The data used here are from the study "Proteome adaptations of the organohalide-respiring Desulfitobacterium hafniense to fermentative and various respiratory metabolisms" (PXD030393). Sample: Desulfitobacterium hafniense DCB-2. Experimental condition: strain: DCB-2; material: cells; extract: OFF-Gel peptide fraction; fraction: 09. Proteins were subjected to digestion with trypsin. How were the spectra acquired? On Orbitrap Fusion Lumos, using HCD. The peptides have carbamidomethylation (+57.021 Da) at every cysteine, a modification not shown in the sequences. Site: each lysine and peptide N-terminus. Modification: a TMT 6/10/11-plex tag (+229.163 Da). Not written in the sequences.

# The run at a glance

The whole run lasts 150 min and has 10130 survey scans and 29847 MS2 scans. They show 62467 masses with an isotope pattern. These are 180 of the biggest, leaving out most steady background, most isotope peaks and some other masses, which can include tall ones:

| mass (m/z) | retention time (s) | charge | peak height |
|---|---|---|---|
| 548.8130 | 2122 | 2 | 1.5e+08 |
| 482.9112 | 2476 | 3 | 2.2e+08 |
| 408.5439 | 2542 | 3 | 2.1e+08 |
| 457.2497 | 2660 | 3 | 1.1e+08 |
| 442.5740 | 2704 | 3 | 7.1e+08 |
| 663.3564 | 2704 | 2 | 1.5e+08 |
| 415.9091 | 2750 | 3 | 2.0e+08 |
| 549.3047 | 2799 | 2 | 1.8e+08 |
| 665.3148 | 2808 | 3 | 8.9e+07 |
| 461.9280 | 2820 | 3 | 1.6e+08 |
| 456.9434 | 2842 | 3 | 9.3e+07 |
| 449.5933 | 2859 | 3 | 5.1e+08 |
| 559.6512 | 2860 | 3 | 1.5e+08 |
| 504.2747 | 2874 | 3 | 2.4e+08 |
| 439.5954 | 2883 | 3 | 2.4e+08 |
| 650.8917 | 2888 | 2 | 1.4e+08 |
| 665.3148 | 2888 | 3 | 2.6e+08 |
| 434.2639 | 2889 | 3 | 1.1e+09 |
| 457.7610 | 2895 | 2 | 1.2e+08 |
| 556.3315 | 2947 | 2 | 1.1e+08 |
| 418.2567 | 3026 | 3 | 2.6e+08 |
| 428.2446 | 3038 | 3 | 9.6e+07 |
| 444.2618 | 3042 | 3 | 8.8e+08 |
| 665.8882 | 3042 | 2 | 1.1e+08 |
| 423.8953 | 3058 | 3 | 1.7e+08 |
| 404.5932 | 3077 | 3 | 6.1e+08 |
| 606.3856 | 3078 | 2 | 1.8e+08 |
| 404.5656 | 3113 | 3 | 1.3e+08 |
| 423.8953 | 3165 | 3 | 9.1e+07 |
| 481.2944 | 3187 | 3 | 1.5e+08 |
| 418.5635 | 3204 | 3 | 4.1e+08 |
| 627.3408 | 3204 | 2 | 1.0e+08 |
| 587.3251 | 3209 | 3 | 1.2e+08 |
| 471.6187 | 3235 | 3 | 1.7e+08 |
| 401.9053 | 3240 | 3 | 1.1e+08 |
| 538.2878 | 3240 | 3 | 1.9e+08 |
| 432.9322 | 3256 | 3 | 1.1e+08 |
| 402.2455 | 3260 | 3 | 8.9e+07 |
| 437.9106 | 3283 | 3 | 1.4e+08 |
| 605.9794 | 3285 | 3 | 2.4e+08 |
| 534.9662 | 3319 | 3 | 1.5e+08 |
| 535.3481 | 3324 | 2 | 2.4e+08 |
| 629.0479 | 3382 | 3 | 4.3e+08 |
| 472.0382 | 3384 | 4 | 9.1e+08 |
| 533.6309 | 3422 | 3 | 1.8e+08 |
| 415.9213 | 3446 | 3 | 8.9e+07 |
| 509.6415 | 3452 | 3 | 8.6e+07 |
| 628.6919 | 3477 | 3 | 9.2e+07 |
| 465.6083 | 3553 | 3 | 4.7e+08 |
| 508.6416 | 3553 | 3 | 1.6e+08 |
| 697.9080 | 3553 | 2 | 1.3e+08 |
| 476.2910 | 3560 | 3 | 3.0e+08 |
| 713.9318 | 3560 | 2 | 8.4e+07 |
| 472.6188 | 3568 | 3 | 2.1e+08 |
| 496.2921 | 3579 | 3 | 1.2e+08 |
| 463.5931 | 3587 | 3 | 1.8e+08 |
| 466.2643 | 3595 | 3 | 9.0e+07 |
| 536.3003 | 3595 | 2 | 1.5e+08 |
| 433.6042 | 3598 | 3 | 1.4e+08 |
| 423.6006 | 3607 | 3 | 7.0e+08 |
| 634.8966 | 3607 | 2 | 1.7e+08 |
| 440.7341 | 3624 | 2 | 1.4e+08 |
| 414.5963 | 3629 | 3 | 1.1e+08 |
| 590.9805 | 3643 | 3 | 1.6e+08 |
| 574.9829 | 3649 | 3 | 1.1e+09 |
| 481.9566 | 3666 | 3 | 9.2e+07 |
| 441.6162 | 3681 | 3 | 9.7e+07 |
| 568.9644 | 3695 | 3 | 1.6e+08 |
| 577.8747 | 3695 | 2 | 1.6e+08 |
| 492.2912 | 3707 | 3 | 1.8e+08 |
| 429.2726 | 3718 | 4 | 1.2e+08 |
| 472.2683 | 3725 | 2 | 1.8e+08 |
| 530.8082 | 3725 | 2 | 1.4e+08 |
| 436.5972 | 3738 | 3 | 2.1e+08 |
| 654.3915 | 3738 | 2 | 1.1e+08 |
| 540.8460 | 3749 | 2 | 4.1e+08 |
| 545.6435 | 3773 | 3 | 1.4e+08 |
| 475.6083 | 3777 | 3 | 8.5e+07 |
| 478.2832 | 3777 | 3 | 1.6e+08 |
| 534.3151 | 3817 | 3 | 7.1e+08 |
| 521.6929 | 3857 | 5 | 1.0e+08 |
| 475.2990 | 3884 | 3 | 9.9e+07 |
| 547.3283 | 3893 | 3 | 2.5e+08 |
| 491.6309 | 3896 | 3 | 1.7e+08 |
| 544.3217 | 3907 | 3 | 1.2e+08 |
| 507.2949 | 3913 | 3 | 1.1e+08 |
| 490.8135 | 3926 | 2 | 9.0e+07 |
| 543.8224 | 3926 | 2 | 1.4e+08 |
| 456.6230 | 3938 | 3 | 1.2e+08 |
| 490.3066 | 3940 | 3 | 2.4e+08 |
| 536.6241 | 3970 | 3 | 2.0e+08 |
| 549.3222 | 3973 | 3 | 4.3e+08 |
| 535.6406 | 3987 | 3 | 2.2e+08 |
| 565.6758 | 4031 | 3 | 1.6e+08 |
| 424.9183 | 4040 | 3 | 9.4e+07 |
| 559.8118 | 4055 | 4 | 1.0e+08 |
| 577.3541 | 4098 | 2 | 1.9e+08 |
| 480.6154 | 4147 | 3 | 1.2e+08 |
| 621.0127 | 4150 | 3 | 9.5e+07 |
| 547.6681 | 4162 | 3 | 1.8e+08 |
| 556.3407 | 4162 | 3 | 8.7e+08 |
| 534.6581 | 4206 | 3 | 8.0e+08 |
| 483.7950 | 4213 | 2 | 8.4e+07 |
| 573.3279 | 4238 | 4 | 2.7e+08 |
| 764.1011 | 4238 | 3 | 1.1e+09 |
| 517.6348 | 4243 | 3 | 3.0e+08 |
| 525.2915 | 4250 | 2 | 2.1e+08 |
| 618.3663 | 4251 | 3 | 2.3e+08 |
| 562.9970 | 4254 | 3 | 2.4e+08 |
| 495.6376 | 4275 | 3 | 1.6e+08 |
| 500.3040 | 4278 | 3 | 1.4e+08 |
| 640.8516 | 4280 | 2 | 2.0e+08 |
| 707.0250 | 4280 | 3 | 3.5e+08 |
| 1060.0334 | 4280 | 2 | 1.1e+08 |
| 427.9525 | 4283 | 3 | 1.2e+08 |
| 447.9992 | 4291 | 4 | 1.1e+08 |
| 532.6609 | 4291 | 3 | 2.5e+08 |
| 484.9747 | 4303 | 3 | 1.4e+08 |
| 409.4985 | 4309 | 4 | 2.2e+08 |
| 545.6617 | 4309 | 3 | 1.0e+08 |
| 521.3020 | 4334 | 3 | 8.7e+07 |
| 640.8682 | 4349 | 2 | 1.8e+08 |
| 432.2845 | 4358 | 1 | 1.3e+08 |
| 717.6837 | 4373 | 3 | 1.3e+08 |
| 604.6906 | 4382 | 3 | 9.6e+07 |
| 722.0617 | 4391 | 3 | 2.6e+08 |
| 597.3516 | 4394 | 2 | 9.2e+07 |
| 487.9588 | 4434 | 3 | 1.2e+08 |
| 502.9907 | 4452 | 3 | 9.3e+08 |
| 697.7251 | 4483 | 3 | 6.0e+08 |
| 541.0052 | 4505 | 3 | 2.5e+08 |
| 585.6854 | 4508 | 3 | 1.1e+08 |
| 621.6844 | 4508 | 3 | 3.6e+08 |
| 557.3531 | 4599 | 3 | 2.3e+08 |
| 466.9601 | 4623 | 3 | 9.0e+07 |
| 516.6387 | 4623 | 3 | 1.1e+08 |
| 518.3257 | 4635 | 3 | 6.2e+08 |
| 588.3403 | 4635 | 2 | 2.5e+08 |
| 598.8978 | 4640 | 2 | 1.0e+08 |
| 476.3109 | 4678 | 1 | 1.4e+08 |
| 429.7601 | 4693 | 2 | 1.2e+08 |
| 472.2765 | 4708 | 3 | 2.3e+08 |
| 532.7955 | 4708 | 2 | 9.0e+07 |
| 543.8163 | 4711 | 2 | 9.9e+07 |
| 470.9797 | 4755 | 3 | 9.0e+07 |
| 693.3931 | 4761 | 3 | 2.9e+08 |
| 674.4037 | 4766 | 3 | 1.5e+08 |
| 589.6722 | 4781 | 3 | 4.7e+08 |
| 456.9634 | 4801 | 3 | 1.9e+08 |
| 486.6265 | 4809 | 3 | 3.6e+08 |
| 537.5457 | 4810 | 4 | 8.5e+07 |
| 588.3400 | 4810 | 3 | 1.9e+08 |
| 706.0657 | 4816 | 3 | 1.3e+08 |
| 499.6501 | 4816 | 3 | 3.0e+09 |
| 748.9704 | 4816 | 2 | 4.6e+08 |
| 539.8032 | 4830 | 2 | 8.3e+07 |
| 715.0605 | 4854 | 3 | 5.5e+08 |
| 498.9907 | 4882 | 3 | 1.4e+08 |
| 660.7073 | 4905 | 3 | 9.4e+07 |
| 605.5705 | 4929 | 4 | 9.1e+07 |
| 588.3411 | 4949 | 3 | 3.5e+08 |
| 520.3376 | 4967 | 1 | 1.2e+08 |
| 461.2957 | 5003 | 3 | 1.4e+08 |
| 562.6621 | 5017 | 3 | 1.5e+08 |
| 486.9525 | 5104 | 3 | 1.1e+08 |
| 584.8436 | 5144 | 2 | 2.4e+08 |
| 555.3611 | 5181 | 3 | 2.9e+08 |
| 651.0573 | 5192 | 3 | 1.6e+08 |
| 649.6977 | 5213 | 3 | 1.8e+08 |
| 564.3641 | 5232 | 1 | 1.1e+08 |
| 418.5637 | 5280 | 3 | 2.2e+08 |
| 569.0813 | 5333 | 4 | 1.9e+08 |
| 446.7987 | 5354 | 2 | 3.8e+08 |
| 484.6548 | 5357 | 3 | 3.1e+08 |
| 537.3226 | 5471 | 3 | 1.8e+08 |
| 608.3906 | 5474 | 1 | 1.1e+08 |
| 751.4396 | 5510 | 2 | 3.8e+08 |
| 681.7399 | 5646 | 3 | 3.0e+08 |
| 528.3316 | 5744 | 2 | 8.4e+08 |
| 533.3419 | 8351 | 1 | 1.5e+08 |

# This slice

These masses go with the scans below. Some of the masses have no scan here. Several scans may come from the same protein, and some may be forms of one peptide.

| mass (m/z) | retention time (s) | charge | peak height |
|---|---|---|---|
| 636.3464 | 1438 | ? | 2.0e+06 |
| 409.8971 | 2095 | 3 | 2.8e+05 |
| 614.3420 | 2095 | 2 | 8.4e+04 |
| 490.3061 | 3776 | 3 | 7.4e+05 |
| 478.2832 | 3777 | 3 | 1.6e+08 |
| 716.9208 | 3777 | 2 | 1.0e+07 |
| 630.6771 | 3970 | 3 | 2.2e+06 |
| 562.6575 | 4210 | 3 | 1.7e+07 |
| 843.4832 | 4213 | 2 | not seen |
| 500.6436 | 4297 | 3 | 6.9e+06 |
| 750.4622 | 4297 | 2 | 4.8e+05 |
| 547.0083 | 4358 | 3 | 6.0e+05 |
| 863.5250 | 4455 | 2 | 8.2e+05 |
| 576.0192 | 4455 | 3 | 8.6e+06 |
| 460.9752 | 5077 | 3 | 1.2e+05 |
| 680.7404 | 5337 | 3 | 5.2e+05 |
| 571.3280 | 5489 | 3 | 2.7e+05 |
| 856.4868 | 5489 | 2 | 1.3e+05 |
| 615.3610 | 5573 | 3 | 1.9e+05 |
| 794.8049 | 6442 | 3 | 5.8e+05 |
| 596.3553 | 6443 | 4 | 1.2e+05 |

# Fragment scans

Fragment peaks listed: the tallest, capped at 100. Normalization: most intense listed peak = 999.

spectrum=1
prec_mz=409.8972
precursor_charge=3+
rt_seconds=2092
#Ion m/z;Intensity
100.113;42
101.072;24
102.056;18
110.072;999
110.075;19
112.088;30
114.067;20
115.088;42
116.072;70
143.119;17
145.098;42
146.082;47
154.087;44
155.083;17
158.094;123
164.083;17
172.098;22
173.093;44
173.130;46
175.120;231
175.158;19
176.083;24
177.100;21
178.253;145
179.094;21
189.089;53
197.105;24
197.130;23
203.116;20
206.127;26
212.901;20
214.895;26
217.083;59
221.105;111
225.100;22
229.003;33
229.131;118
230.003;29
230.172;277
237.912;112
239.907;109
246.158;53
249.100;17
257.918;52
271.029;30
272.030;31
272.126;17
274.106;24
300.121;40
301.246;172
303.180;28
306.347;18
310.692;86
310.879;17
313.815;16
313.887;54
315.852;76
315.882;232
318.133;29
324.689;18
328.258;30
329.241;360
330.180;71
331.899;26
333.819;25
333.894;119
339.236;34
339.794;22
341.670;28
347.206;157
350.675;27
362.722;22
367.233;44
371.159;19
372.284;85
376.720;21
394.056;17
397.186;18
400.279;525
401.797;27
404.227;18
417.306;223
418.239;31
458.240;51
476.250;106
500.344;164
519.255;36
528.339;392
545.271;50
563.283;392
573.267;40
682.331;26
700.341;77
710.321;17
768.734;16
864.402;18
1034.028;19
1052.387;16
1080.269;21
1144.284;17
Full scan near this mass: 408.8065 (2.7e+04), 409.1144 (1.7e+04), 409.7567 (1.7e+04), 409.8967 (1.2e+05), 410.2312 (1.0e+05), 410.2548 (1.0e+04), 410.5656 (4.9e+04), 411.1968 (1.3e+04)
Annotated peaks: 175.120 y1 +R; 246.158 y2 +A; 347.206 y3 +T; 476.250 y4 +E; 563.283 y5 +S; 700.341 y6 +H; 350.675 y6²⁺; 329.241 b1 +V; 400.279 b2 +A; 528.339 b3 +Q; 376.720 b5²⁺ +HS; 158.094 y1-NH3; 229.131 y2-NH3; 330.180 y3-NH3; 458.240 y4-H2O; 545.271 y5-H2O; 682.331 y6-H2O; 341.670 y6-H2O²⁺; 324.689 b4-NH3²⁺; 301.246 a1; 372.284 a2; 500.344 a3; 145.098 int TA-CO; 155.083 int TA-H2O; 173.093 int TA; 189.089 int SE-CO; 197.105 int HS-CO; 217.083 int SE; 225.100 int HS; 300.121 int SET-H2O; 318.133 int SET; 101.072 immonium Q; 102.056 immonium E; 110.072 immonium H; 112.088 immonium R-NH3; 230.172 intact tag
Sequence: VAQHSETAR
Match probability: 0.99
From: ABC transporter related (Dhaf_0345, B8G1N9)

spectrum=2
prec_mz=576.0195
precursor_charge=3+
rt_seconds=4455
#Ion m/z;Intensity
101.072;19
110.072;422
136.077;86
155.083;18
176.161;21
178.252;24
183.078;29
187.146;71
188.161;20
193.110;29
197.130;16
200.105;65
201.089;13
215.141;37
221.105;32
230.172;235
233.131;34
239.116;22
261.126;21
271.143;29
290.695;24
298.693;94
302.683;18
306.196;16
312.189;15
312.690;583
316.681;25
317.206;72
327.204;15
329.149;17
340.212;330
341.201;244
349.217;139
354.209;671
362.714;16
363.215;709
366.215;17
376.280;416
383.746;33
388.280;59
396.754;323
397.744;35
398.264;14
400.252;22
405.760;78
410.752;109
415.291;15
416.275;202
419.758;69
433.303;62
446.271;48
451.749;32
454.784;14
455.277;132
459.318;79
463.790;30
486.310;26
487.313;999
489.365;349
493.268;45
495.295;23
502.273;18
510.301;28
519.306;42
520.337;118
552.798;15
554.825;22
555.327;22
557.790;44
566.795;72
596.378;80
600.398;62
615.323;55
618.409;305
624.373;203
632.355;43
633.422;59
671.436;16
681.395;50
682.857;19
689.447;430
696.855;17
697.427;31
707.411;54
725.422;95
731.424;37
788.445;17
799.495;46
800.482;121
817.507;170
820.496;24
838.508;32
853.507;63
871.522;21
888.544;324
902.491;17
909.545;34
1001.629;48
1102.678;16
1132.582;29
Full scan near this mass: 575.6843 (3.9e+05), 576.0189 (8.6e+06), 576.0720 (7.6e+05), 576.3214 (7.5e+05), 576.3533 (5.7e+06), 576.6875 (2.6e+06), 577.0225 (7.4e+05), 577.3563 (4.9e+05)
Annotated peaks: 376.280 y1 +K; 489.365 y2 +L; 618.409 y3 +E; 689.447 y4 +A; 817.507 y5 +Q; 888.544 y6 +A; 1001.629 y7 +I; 1102.678 y8 +T; 317.206 b1 +S; 416.275 b2 +V; 487.313 b3 +A; 624.373 b4 +H; 312.690 b4²⁺; 725.422 b5 +T; 363.215 b5²⁺; 838.508 b6 +I; 419.758 b6²⁺; 909.545 b7 +A; 455.277 b7²⁺; 519.306 b8²⁺ +Q; 554.825 b9²⁺ +A; 600.398 y3-H2O; 671.436 y4-H2O; 799.495 y5-H2O; 800.482 y5-NH3; 400.252 y5-H2O²⁺; 871.522 y6-NH3; 398.264 b2-H2O; 707.411 b5-H2O; 354.209 b5-H2O²⁺; 820.496 b6-H2O; 410.752 b6-H2O²⁺; 446.271 b7-H2O²⁺; 510.301 b8-H2O²⁺; 388.280 a2; 459.318 a3; 596.378 a4; 697.427 a5; 183.078 int AE-H2O; 187.146 int TI-CO; 197.130 int TI-H2O; 200.105 int AQ; 201.089 int AE; 215.141 int TI; 221.105 int HT-H2O; 239.116 int HT; 271.143 int AQA; 329.149 int QAE; 101.072 immonium Q; 110.072 immonium H; 230.172 intact tag; 555.327 b9²⁺ iso1
Sequence: SVAHTIAQAELK
Match probability: 0.99
From: FMN-binding domain protein (Dhaf_0738, B8FW16)

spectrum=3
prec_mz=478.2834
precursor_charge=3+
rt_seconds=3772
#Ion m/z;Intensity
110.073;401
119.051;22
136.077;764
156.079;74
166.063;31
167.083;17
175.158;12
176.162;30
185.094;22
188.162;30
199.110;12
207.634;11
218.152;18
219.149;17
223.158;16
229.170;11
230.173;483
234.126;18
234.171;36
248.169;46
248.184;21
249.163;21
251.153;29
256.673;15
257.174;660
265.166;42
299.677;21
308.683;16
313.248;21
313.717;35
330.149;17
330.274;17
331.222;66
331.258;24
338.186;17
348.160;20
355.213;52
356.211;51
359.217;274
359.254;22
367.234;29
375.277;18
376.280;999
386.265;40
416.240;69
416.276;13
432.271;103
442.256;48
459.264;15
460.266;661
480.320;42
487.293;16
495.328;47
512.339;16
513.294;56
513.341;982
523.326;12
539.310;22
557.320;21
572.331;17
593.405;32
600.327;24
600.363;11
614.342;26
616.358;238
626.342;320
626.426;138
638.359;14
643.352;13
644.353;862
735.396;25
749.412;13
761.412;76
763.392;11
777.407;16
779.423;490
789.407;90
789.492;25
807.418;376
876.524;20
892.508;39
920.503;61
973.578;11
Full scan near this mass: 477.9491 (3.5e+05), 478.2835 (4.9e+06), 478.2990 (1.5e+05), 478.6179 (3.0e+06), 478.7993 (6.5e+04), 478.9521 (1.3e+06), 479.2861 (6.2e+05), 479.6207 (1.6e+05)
Annotated peaks: 376.280 y1 +K; 513.341 y2 +H; 257.174 y2²⁺; 626.426 y3 +I; 313.717 y3²⁺; 789.492 y4 +Y; 876.524 y5 +S; 973.578 y6 +P; 487.293 y6²⁺; 359.217 b1 +E; 460.266 b2 +T; 557.320 b3 +P; 644.353 b4 +S; 807.418 b5 +Y; 920.503 b6 +I; 359.254 y1-NH3; 495.328 y2-H2O; 442.256 b2-H2O; 539.310 b3-H2O; 626.342 b4-H2O; 789.407 b5-H2O; 331.222 a1; 432.271 a2; 616.358 a4; 779.423 a5; 892.508 a6; 167.083 int PS-H2O; 185.094 int PS; 199.110 int TP; 223.158 int IH-CO; 251.153 int IH; 330.149 int PSY-H2O; 348.160 int PSY; 110.073 immonium H; 136.077 immonium Y; 230.173 intact tag
Sequence: ETPSYIHK
Match probability: 0.99
From: FMN-binding domain protein (Dhaf_0738, B8FW16)

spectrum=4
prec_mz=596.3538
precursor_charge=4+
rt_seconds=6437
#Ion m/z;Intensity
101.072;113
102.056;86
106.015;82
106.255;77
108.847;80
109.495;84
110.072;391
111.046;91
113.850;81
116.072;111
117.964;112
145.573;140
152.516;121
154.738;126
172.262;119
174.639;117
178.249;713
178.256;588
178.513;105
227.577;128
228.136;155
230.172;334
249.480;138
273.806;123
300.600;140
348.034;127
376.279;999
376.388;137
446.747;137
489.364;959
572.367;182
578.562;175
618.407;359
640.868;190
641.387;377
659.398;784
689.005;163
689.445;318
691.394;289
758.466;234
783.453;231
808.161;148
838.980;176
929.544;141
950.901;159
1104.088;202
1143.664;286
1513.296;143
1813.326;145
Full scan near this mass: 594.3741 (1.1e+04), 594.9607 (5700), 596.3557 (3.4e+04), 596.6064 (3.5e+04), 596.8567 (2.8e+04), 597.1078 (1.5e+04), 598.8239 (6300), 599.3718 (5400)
Against scan 2, this peptide measures about 656.35 Da heavier. Shared peaks include that scan's y1, y2, y3 and y4. Moved by the same mass, divided by the ion's charge: scan 2's b3 to 1143.664 (b10 here), b4²⁺ to 640.868 (b11²⁺ here), b5²⁺ to 691.394 (b12²⁺ here), b7²⁺ to 783.453 (b14²⁺ here).
Annotated peaks: 376.279 y1 +K; 489.364 y2 +L; 618.407 y3 +E; 689.445 y4 +A; 572.367 b4; 659.398 b5 +S; 758.466 b6 +V; 1143.664 b10; 640.868 b11²⁺ +H; 691.394 b12²⁺ +T; 783.453 b14²⁺ +IA; 641.387 b5-H2O; 228.136 int VQ; 101.072 immonium Q; 102.056 immonium E; 110.072 immonium H; 230.172 intact tag
Sequence: AIASSVQSVAHTIAQAELK
Match probability: 0.99
From: FMN-binding domain protein (Dhaf_0738, B8FW16)

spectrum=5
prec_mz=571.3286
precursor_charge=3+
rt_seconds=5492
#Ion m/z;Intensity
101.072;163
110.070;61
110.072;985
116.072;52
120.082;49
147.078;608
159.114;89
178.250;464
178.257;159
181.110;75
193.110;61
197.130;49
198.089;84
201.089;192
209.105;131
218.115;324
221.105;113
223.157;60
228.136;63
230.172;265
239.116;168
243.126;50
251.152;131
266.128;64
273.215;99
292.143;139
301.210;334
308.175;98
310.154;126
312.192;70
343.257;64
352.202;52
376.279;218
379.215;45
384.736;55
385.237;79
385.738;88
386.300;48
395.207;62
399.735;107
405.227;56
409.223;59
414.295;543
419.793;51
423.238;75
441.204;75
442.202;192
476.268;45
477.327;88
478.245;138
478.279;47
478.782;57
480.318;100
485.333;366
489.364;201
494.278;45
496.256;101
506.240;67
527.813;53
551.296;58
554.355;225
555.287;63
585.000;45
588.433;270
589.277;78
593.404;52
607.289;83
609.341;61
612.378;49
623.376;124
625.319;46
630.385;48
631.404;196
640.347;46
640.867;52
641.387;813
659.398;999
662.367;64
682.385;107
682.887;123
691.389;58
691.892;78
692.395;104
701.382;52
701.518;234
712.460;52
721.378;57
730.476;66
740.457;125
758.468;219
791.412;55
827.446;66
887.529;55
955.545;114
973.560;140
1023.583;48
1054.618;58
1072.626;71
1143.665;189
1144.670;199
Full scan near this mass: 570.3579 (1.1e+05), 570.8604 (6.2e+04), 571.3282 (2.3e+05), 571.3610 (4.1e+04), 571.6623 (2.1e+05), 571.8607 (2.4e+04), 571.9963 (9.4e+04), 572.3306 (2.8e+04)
Against scan 4, this peptide measures about 670.42 Da lighter. The peaks in common include that scan's b5, b6, b10, b11²⁺ and b12²⁺.
Annotated peaks: 147.078 y1 +Q; 218.115 y2 +A; 640.347 y6; 301.210 b1 +A; 414.295 b2 +I; 485.333 b3 +A; 659.398 b5 +SS; 758.468 b6 +V; 973.560 b8 +QS; 1072.626 b9 +V; 1143.665 b10 +A; 640.867 b11²⁺ +H; 691.389 b12²⁺ +T; 201.089 y2-NH3; 551.296 y5-H2O; 554.355 b4-H2O; 641.387 b5-H2O; 740.457 b6-H2O; 955.545 b8-H2O; 1054.618 b9-H2O; 682.385 b12-H2O²⁺; 273.215 a1; 386.300 a2; 631.404 a5; 730.476 a6; 181.110 int AH-CO; 209.105 int AH; 221.105 int HT-H2O; 228.136 int VQ; 239.116 int HT; 292.143 int AHT-H2O; 308.175 int VAH; 310.154 int AHT; 352.202 int HTI; 395.207 int SVAH; 409.223 int VAHT; 423.238 int AHTI; 101.072 immonium Q; 110.072 immonium H; 230.172 intact tag; 682.887 b12-H2O²⁺ iso1; 691.892 b12²⁺ iso1; 692.395 b12²⁺ iso2; 1144.670 b10 iso1
Sequence: AIASSVQSVAHTIAQ
Match probability: 0.99
From: FMN-binding domain protein (Dhaf_0738, B8FW16)

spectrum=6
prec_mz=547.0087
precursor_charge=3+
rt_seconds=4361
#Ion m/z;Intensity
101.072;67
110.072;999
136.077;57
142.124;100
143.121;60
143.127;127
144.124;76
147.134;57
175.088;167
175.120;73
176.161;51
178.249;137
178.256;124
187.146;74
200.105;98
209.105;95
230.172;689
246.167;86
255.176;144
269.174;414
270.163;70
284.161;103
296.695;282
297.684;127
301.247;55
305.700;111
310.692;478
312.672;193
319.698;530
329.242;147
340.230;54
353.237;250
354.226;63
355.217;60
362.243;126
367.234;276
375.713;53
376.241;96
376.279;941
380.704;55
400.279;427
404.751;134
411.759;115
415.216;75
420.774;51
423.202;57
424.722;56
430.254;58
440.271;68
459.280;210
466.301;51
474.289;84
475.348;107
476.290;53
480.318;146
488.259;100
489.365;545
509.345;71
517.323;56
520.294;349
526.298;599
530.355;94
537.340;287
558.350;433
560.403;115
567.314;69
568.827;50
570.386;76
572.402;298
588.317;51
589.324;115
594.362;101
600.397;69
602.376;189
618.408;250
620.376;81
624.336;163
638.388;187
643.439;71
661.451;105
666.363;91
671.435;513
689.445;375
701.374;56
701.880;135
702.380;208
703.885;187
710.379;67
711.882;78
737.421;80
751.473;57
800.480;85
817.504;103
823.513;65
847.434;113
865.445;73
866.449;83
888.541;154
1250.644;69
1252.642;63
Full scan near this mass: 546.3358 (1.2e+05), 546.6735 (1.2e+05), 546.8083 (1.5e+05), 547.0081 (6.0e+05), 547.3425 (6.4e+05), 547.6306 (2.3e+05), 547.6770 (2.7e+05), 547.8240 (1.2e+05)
Compared with scan 2, this peptide measures about 87.03 Da lighter. The peaks in common include scan 2's y1, y2, y3, y4, y5 and y6. Shifted by that mass, divided by the ion's charge: scan 2's b2 to 329.242 (b1 here), b3 to 400.279 (b2 here), b4 to 537.340 (b3 here), b4²⁺ to 269.174 (b3²⁺ here), b5 to 638.388 (b4 here).
Annotated peaks: 376.279 y1 +K; 489.365 y2 +L; 618.408 y3 +E; 689.445 y4 +A; 817.504 y5 +Q; 888.541 y6 +A; 620.376 y9²⁺ +HTI; 329.242 b1 +V; 400.279 b2 +A; 537.340 b3 +H; 269.174 b3²⁺; 638.388 b4 +T; 319.698 b4²⁺; 751.473 b5 +I; 376.241 b5²⁺; 411.759 b6²⁺ +A; 600.397 y3-H2O; 671.435 y4-H2O; 800.480 y5-NH3; 310.692 b4-H2O²⁺; 367.234 b5-H2O²⁺; 567.314 b9-NH3²⁺; 301.247 a1; 509.345 a3; 200.105 int AQ; 209.105 int AH; 101.072 immonium Q; 110.072 immonium H; 230.172 intact tag
Sequence: VAHTIAQAELK
Match probability: 0.99
From: FMN-binding domain protein (Dhaf_0738, B8FW16)

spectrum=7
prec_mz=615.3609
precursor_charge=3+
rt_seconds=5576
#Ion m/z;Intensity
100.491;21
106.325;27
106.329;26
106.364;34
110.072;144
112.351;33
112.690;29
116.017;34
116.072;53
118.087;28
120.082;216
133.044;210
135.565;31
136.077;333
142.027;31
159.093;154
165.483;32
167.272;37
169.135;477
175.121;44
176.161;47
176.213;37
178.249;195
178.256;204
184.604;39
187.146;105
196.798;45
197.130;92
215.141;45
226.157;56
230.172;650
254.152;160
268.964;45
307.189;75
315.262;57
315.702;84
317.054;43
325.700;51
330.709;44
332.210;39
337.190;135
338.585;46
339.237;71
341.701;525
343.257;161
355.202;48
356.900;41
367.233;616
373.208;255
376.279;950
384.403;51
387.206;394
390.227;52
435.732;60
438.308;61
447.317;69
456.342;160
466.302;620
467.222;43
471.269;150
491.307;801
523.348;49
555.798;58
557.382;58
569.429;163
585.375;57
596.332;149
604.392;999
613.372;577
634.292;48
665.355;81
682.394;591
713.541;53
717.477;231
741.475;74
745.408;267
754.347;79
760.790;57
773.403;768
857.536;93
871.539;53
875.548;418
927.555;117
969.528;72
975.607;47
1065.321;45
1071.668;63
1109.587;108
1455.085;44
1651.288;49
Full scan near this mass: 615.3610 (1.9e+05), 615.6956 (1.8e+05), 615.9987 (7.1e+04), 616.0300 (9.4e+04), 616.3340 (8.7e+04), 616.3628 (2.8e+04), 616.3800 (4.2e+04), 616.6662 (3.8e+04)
Annotated peaks: 376.279 y1 +K; 491.307 y2 +D; 604.392 y3 +L; 717.477 y4 +I; 875.548 y6 +GT; 1071.668 y8 +PV; 367.233 b1 +H; 466.302 b2 +V; 613.372 b3 +F; 307.189 b3²⁺; 773.403 b4 +C; 387.206 b4²⁺; 435.732 b5²⁺ +P; 969.528 b6 +V; 857.536 y6-H2O; 1109.587 b8-H2O; 339.237 a1; 438.308 a2; 585.375 a3; 745.408 a4; 169.135 int PV-CO; 187.146 int TI-CO; 197.130 int PV; 215.141 int TI; 254.152 int PVG; 355.202 int PVGT; 110.072 immonium H; 120.082 immonium F; 133.044 immonium C(cam); 230.172 intact tag
Sequence: HVFCPVGTILDK
Match probability: 0.99
From: FMN-binding domain protein (Dhaf_0738, B8FW16)

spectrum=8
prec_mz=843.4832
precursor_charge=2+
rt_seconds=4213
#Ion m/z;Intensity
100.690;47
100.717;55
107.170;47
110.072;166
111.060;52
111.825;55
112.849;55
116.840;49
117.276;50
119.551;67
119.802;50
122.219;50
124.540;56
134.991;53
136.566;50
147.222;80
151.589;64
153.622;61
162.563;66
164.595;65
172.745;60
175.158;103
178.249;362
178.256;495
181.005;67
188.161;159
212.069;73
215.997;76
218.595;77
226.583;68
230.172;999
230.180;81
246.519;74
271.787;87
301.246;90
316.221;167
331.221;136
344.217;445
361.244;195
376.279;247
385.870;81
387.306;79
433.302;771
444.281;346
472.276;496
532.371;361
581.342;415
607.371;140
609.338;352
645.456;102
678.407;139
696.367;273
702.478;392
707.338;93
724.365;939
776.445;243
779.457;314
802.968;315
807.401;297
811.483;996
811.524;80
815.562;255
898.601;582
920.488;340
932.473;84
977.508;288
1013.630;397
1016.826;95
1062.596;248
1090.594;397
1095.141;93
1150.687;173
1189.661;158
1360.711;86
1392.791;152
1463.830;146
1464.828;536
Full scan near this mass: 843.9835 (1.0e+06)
Annotated peaks: 376.279 y1 +K; 433.302 y2 +G; 532.371 y3 +V; 645.456 y4 +L; 702.478 y5 +G; 815.562 y6 +L; 344.217 b1 +N; 472.276 b2 +Q; 609.338 b3 +H; 724.365 b4 +D; 898.601 y7-CH4SO; 1013.630 y8-CH4SO; 1150.687 y9-CH4SO; 707.338 b4-NH3; 807.401 b5-CH4SO; 920.488 b6-CH4SO; 977.508 b7-CH4SO; 1090.594 b8-CH4SO; 1189.661 b9-CH4SO; 316.221 a1; 444.281 a2; 581.342 a3; 696.367 a4; 811.483 prec-CH4SO²⁺; 110.072 immonium H; 230.172 intact tag
Sequence: NQHDM(ox)LGLVGK
Match probability: 0.99
From: ABC transporter related (Dhaf_0345, B8G1N9)

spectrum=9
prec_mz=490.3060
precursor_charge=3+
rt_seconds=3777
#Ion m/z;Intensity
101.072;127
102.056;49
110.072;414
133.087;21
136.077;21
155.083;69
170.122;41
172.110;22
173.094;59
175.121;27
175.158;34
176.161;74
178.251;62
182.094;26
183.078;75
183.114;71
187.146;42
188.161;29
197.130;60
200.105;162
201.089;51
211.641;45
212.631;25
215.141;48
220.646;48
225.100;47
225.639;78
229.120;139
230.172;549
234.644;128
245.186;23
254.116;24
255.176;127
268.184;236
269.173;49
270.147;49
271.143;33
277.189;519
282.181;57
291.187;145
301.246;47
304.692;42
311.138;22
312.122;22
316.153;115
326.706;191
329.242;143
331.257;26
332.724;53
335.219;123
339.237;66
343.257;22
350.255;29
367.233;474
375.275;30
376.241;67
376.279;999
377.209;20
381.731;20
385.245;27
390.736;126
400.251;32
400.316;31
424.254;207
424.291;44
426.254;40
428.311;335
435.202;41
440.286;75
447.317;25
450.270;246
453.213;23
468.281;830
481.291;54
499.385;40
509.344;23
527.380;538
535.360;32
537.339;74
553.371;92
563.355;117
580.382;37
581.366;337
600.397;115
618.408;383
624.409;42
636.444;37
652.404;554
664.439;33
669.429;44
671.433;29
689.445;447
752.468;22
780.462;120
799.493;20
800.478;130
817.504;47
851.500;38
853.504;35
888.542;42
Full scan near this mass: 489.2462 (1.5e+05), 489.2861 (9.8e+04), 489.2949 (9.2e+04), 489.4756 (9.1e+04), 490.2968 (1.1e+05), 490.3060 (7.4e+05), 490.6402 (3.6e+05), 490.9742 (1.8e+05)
Compared with scan 6, this peptide measures about 170.11 Da lighter. Shared peaks include scan 6's y1, y3, y4, y5 and y6. Moved by the same mass, divided by the ion's charge: that scan's b3 to 367.233 (b1 here), b4 to 468.281 (b2 here), b4²⁺ to 234.644 (b2²⁺ here), b5 to 581.366 (b3 here), b5²⁺ to 291.187 (b3²⁺ here).
Annotated peaks: 376.279 y1 +K; 245.186 y2²⁺ +L; 618.408 y3 +E; 689.445 y4 +A; 817.504 y5 +Q; 888.542 y6 +A; 367.233 b1 +H; 468.281 b2 +T; 234.644 b2²⁺; 581.366 b3 +I; 291.187 b3²⁺; 652.404 b4 +A; 326.706 b4²⁺; 780.462 b5 +Q; 390.736 b5²⁺; 851.500 b6 +A; 426.254 b6²⁺; 600.397 y3-H2O; 671.433 y4-H2O; 799.493 y5-H2O; 800.478 y5-NH3; 400.251 y5-H2O²⁺; 450.270 b2-H2O; 225.639 b2-H2O²⁺; 563.355 b3-H2O; 282.181 b3-H2O²⁺; 381.731 b5-H2O²⁺; 339.237 a1; 440.286 a2; 553.371 a3; 624.409 a4; 752.468 a5; 172.110 int AQ-CO; 173.094 int AE-CO; 183.078 int AE-H2O; 187.146 int TI-CO; 197.130 int TI-H2O; 200.105 int AQ; 201.089 int AE; 215.141 int TI; 271.143 int AQA; 101.072 immonium Q; 102.056 immonium E; 110.072 immonium H; 230.172 intact tag
Sequence: HTIAQAELK
Match probability: 0.99
From: FMN-binding domain protein (Dhaf_0738, B8FW16)

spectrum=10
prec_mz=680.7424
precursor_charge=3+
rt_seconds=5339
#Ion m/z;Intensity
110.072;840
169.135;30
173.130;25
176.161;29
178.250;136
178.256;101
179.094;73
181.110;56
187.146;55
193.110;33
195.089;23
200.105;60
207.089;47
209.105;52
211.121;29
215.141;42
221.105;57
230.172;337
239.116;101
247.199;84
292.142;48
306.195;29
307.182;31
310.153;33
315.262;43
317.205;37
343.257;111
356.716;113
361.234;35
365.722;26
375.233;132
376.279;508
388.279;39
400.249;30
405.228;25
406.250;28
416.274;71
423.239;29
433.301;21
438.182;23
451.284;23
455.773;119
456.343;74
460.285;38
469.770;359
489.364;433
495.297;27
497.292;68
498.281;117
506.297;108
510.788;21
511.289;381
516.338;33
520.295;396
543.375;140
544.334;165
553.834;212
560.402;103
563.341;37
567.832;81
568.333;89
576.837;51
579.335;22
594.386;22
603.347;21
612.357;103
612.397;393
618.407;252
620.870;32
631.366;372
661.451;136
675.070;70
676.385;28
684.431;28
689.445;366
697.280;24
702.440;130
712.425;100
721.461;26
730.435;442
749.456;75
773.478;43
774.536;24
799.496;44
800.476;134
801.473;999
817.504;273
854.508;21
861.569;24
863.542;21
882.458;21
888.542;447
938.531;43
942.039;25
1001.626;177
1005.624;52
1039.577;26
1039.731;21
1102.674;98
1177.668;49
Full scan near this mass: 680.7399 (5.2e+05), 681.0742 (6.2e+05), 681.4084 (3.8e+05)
Relative to scan 2, this peptide measures about 314.17 Da heavier. The peaks in common include that scan's y1, y2, y3, y4, y5, y6, y7 and y8. Moved by the same mass, divided by the ion's charge: scan 2's b3 to 801.473 (b6 here), b4 to 938.531 (b7 here), b4²⁺ to 469.770 (b7²⁺ here), b5 to 1039.577 (b8 here), b5²⁺ to 520.295 (b8²⁺ here).
Annotated peaks: 376.279 y1 +K; 489.364 y2 +L; 618.407 y3 +E; 689.445 y4 +A; 817.504 y5 +Q; 888.542 y6 +A; 1001.626 y7 +I; 1102.674 y8 +T; 317.205 b1 +S; 416.274 b2 +V; 544.334 b3 +Q; 631.366 b4 +S; 730.435 b5 +V; 801.473 b6 +A; 938.531 b7 +H; 469.770 b7²⁺; 1039.577 b8 +T; 520.295 b8²⁺; 576.837 b9²⁺ +I; 612.357 b10²⁺ +A; 676.385 b11²⁺ +Q; 799.496 y5-H2O; 800.476 y5-NH3; 400.249 y5-H2O²⁺; 712.425 b5-H2O; 511.289 b8-H2O²⁺; 567.832 b9-H2O²⁺; 603.347 b10-H2O²⁺; 388.279 a2; 516.338 a3; 702.440 a5; 773.478 a6; 675.070 prec-NH3³⁺; 181.110 int AH-CO; 187.146 int TI-CO; 200.105 int AQ; 209.105 int AH; 211.121 int HT-CO; 215.141 int TI; 221.105 int HT-H2O; 239.116 int HT; 292.142 int AHT-H2O; 310.153 int AHT; 423.239 int AHTI; 110.072 immonium H; 230.172 intact tag; 568.333 b9-H2O²⁺ iso1
Sequence: SVQSVAHTIAQAELK
Match probability: 0.99
From: FMN-binding domain protein (Dhaf_0738, B8FW16)

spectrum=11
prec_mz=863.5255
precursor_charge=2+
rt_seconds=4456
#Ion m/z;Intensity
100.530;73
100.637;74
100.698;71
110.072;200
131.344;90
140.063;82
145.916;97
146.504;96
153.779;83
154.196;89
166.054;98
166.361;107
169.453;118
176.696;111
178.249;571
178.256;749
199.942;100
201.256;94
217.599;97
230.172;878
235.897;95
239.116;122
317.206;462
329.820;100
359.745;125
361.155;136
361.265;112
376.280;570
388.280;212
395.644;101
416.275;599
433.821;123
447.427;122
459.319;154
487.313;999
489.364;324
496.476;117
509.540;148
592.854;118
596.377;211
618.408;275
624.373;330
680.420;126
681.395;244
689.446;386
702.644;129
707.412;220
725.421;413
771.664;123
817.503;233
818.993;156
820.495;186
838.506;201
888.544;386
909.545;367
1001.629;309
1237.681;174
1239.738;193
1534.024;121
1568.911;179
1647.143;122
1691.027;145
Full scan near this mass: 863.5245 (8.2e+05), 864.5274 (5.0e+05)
Same neutral mass as scan 2, in a different charge state and at about the same time. Shared peaks include scan 2's b7, y1, y2, y3, y4, y5, y6 and y7.
Annotated peaks: 376.280 y1 +K; 489.364 y2 +L; 618.408 y3 +E; 689.446 y4 +A; 817.503 y5 +Q; 888.544 y6 +A; 1001.629 y7 +I; 1239.738 y9 +HT; 317.206 b1 +S; 416.275 b2 +V; 487.313 b3 +A; 624.373 b4 +H; 725.421 b5 +T; 838.506 b6 +I; 909.545 b7 +A; 1237.681 b10 +QAE; 707.412 b5-H2O; 820.495 b6-H2O; 388.280 a2; 459.319 a3; 596.377 a4; 239.116 int HT; 110.072 immonium H; 230.172 intact tag
Sequence: SVAHTIAQAELK
Match probability: 0.99
From: FMN-binding domain protein (Dhaf_0738, B8FW16)

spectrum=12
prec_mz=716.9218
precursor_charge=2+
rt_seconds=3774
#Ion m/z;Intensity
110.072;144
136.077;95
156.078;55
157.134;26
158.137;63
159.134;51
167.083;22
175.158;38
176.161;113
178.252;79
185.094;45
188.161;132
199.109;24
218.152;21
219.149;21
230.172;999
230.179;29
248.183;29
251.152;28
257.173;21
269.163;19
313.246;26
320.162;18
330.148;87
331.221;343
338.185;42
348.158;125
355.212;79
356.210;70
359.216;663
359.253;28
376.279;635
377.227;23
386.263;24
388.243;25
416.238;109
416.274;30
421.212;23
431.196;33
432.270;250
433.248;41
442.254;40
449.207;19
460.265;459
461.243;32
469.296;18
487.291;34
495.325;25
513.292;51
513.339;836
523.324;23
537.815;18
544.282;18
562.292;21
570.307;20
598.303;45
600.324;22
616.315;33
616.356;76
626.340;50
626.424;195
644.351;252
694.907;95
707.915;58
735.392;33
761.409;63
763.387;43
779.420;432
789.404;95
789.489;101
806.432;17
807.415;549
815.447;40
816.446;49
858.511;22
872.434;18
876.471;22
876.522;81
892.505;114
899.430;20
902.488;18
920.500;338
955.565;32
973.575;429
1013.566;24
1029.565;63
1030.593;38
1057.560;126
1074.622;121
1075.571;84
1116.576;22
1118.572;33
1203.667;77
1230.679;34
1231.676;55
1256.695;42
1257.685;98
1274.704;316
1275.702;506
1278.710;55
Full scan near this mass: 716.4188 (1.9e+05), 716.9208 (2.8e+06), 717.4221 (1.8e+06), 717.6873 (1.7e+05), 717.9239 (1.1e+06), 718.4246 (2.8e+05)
Same neutral mass as scan 3, at another charge and at about the same time. Shared peaks include that scan's b6, y1, y2, y3, y4, y5, y6 and y6²⁺.
Annotated peaks: 376.279 y1 +K; 513.339 y2 +H; 626.424 y3 +I; 789.489 y4 +Y; 876.522 y5 +S; 973.575 y6 +P; 487.291 y6²⁺; 1074.622 y7 +T; 537.815 y7²⁺; 359.216 b1 +E; 460.265 b2 +T; 644.351 b4 +PS; 807.415 b5 +Y; 920.500 b6 +I; 1057.560 b7 +H; 359.253 y1-NH3; 495.325 y2-H2O; 858.511 y5-H2O; 955.565 y6-H2O; 442.254 b2-H2O; 626.340 b4-H2O; 789.404 b5-H2O; 902.488 b6-H2O; 331.221 a1; 432.270 a2; 616.356 a4; 779.420 a5; 892.505 a6; 1029.565 a7; 707.915 prec-H2O²⁺; 167.083 int PS-H2O; 185.094 int PS; 199.109 int TP; 251.152 int IH; 330.148 int PSY-H2O; 348.158 int PSY; 449.207 int TPSY; 461.243 int PSYI; 598.303 int PSYIH; 110.072 immonium H; 136.077 immonium Y; 230.172 intact tag
Sequence: ETPSYIHK
Match probability: 0.99
From: FMN-binding domain protein (Dhaf_0738, B8FW16)

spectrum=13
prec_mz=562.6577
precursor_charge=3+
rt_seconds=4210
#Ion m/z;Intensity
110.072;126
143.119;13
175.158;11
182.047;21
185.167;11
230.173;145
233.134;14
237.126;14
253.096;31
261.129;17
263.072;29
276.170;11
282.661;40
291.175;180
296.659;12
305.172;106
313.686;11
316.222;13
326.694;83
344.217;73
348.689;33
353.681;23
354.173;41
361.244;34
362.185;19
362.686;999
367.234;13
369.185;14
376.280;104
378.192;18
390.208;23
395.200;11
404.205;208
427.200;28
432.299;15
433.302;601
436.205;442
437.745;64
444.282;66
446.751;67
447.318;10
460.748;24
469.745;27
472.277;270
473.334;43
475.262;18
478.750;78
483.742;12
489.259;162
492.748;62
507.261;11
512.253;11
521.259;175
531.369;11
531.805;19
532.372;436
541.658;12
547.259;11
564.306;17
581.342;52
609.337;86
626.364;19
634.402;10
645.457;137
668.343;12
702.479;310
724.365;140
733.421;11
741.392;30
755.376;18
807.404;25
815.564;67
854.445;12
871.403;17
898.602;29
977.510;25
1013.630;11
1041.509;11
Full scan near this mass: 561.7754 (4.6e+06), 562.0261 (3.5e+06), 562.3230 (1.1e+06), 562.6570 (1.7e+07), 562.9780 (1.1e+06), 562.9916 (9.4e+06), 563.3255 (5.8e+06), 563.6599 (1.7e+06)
The same neutral mass as scan 8, in a different charge state and at about the same time. Recurring here: that scan's b3, b4, y1, y2, y3, y4, y5 and y6.
Annotated peaks: 376.280 y1 +K; 433.302 y2 +G; 532.372 y3 +V; 645.457 y4 +L; 702.479 y5 +G; 815.564 y6 +L; 344.217 b1 +N; 472.277 b2 +Q; 609.337 b3 +H; 305.172 b3²⁺; 724.365 b4 +D; 362.686 b4²⁺; 871.403 b5 +M(ox); 436.205 b5²⁺; 492.748 b6²⁺ +L; 1041.509 b7 +G; 521.259 b7²⁺; 898.602 y7-CH4SO; 1013.630 y8-CH4SO; 296.659 b3-NH3²⁺; 353.681 b4-H2O²⁺; 354.173 b4-NH3²⁺; 807.404 b5-CH4SO; 427.200 b5-H2O²⁺; 483.742 b6-H2O²⁺; 977.510 b7-CH4SO; 512.253 b7-H2O²⁺; 316.222 a1; 444.282 a2; 581.342 a3; 233.134 int M(ox)L-CO; 253.096 int HD; 261.129 int M(ox)L; 263.072 int DM(ox); 110.072 immonium H; 230.173 intact tag
Sequence: NQHDM(ox)LGLVGK
Match probability: 0.99
From: ABC transporter related (Dhaf_0345, B8G1N9)

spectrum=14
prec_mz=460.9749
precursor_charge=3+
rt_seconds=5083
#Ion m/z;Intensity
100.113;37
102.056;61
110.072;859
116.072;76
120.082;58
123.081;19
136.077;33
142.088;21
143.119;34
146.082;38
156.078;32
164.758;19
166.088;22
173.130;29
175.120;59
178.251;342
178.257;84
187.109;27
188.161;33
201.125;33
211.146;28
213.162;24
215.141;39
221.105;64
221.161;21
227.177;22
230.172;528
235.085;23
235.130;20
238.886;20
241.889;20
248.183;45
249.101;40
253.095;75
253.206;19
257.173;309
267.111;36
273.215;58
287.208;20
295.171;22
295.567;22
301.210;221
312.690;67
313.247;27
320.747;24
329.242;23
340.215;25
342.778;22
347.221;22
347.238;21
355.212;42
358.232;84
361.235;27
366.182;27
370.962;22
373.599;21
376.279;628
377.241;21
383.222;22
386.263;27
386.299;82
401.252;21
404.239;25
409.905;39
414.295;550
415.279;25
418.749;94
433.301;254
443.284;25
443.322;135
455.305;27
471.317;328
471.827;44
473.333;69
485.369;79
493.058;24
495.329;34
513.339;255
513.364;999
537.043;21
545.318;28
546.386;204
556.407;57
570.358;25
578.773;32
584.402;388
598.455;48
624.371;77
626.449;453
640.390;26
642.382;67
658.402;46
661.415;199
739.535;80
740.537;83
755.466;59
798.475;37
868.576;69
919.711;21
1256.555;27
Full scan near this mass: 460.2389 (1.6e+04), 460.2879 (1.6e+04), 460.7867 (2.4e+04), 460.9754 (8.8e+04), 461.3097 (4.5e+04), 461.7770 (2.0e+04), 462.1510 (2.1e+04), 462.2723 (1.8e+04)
Annotated peaks: 376.279 y1 +K; 513.339 y2 +H; 257.173 y2²⁺; 642.382 y3 +E; 755.466 y4 +L; 301.210 b1 +A; 414.295 b2 +I; 513.364 b3 +V; 626.449 b4 +I; 739.535 b5 +L; 868.576 b6 +E; 495.329 y2-H2O; 624.371 y3-H2O; 312.690 y3-H2O²⁺; 273.215 a1; 386.299 a2; 485.369 a3; 598.455 a4; 213.162 int IV; 227.177 int IL; 249.101 int EH-H2O; 267.111 int EH; 102.056 immonium E; 110.072 immonium H; 230.172 intact tag
Sequence: AIVILEHK
Match probability: 0.99
From: FMN-binding domain protein (Dhaf_0738, B8FW16)

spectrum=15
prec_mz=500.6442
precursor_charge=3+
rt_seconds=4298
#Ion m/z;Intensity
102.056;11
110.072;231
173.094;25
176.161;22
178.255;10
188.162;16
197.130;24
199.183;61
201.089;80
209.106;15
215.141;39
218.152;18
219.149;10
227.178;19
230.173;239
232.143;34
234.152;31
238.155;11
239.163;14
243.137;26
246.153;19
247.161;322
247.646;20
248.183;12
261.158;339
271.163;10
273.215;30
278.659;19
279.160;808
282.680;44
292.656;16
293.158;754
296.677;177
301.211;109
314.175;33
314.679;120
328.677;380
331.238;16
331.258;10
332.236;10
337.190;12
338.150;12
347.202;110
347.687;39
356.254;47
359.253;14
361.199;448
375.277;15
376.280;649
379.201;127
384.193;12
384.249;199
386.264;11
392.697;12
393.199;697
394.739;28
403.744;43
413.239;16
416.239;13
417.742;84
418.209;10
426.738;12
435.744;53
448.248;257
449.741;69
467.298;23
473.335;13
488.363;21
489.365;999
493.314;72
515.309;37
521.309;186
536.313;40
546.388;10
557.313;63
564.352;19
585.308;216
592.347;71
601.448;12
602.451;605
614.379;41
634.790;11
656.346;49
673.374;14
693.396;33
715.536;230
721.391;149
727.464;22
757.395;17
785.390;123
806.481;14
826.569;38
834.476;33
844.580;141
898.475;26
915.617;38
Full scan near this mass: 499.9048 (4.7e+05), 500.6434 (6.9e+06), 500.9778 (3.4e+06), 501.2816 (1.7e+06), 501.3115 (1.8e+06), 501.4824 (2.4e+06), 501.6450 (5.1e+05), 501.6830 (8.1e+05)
Annotated peaks: 376.280 y1 +K; 489.365 y2 +L; 602.451 y3 +I; 715.536 y4 +I; 844.580 y5 +E; 915.617 y6 +A; 301.211 b1 +A; 448.248 b2 +M(ox); 585.308 b3 +H; 293.158 b3²⁺; 656.346 b4 +A; 328.677 b4²⁺; 785.390 b5 +E; 393.199 b5²⁺; 898.475 b6 +I; 449.741 b6²⁺; 359.253 y1-NH3; 826.569 y5-H2O; 384.249 b2-CH4SO; 521.309 b3-CH4SO; 592.347 b4-CH4SO; 721.391 b5-CH4SO; 384.193 b5-H2O²⁺; 834.476 b6-CH4SO; 273.215 a1; 557.313 a3; 757.395 a5; 173.094 int AE-CO; 199.183 int II-CO; 201.089 int AE; 209.106 int HA; 215.141 int EI-CO; 227.178 int II; 243.137 int EI; 314.175 int AEI; 338.150 int HAE; 102.056 immonium E; 110.072 immonium H; 230.173 intact tag
Sequence: AM(ox)HAEIILK
Match probability: 0.99
From: YlqD protein (Dhaf_0715, B8FVZ3)

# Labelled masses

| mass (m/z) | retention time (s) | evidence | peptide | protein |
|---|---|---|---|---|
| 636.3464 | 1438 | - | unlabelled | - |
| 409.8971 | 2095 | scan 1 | VAQHSETAR | ABC transporter related (B8G1N9) |
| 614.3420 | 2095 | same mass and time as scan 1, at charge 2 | VAQHSETAR | ABC transporter related (B8G1N9) |
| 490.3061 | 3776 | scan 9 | HTIAQAELK | FMN-binding domain protein (B8FW16) |
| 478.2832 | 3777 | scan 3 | ETPSYIHK | FMN-binding domain protein (B8FW16) |
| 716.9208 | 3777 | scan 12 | ETPSYIHK | FMN-binding domain protein (B8FW16) |
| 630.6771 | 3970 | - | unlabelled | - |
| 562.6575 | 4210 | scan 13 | NQHDM(ox)LGLVGK | ABC transporter related (B8G1N9) |
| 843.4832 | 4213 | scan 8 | NQHDM(ox)LGLVGK | ABC transporter related (B8G1N9) |
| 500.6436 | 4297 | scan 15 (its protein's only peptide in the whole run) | AM(ox)HAEIILK | YlqD protein (B8FVZ3) (rests on one peptide) |
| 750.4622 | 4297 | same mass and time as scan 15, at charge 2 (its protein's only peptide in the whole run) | AM(ox)HAEIILK | YlqD protein (B8FVZ3) (rests on one peptide) |
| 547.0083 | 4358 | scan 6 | VAHTIAQAELK | FMN-binding domain protein (B8FW16) |
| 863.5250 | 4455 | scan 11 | SVAHTIAQAELK | FMN-binding domain protein (B8FW16) |
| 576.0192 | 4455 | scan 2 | SVAHTIAQAELK | FMN-binding domain protein (B8FW16) |
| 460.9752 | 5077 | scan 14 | AIVILEHK | FMN-binding domain protein (B8FW16) |
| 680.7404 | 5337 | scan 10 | SVQSVAHTIAQAELK | FMN-binding domain protein (B8FW16) |
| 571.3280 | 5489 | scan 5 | AIASSVQSVAHTIAQ | FMN-binding domain protein (B8FW16) |
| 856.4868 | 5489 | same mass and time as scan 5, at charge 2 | AIASSVQSVAHTIAQ | FMN-binding domain protein (B8FW16) |
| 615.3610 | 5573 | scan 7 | HVFCPVGTILDK | FMN-binding domain protein (B8FW16) |
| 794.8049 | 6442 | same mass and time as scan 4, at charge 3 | AIASSVQSVAHTIAQAELK | FMN-binding domain protein (B8FW16) |
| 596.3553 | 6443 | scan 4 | AIASSVQSVAHTIAQAELK | FMN-binding domain protein (B8FW16) |

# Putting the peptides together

- Scans 1, 8 and 13: 2 peptides of ABC transporter related (Dhaf_0345, B8G1N9). These scans cover residues 80-88 and 169-179 of its 259 residues.
- Scans 2, 3, 4, 5, 6, 7, 9, 10, 11, 12 and 14: 9 peptides of FMN-binding domain protein (Dhaf_0738, B8FW16). These scans cover residues 92-107, 144-162 and 353-364 of its 392 residues.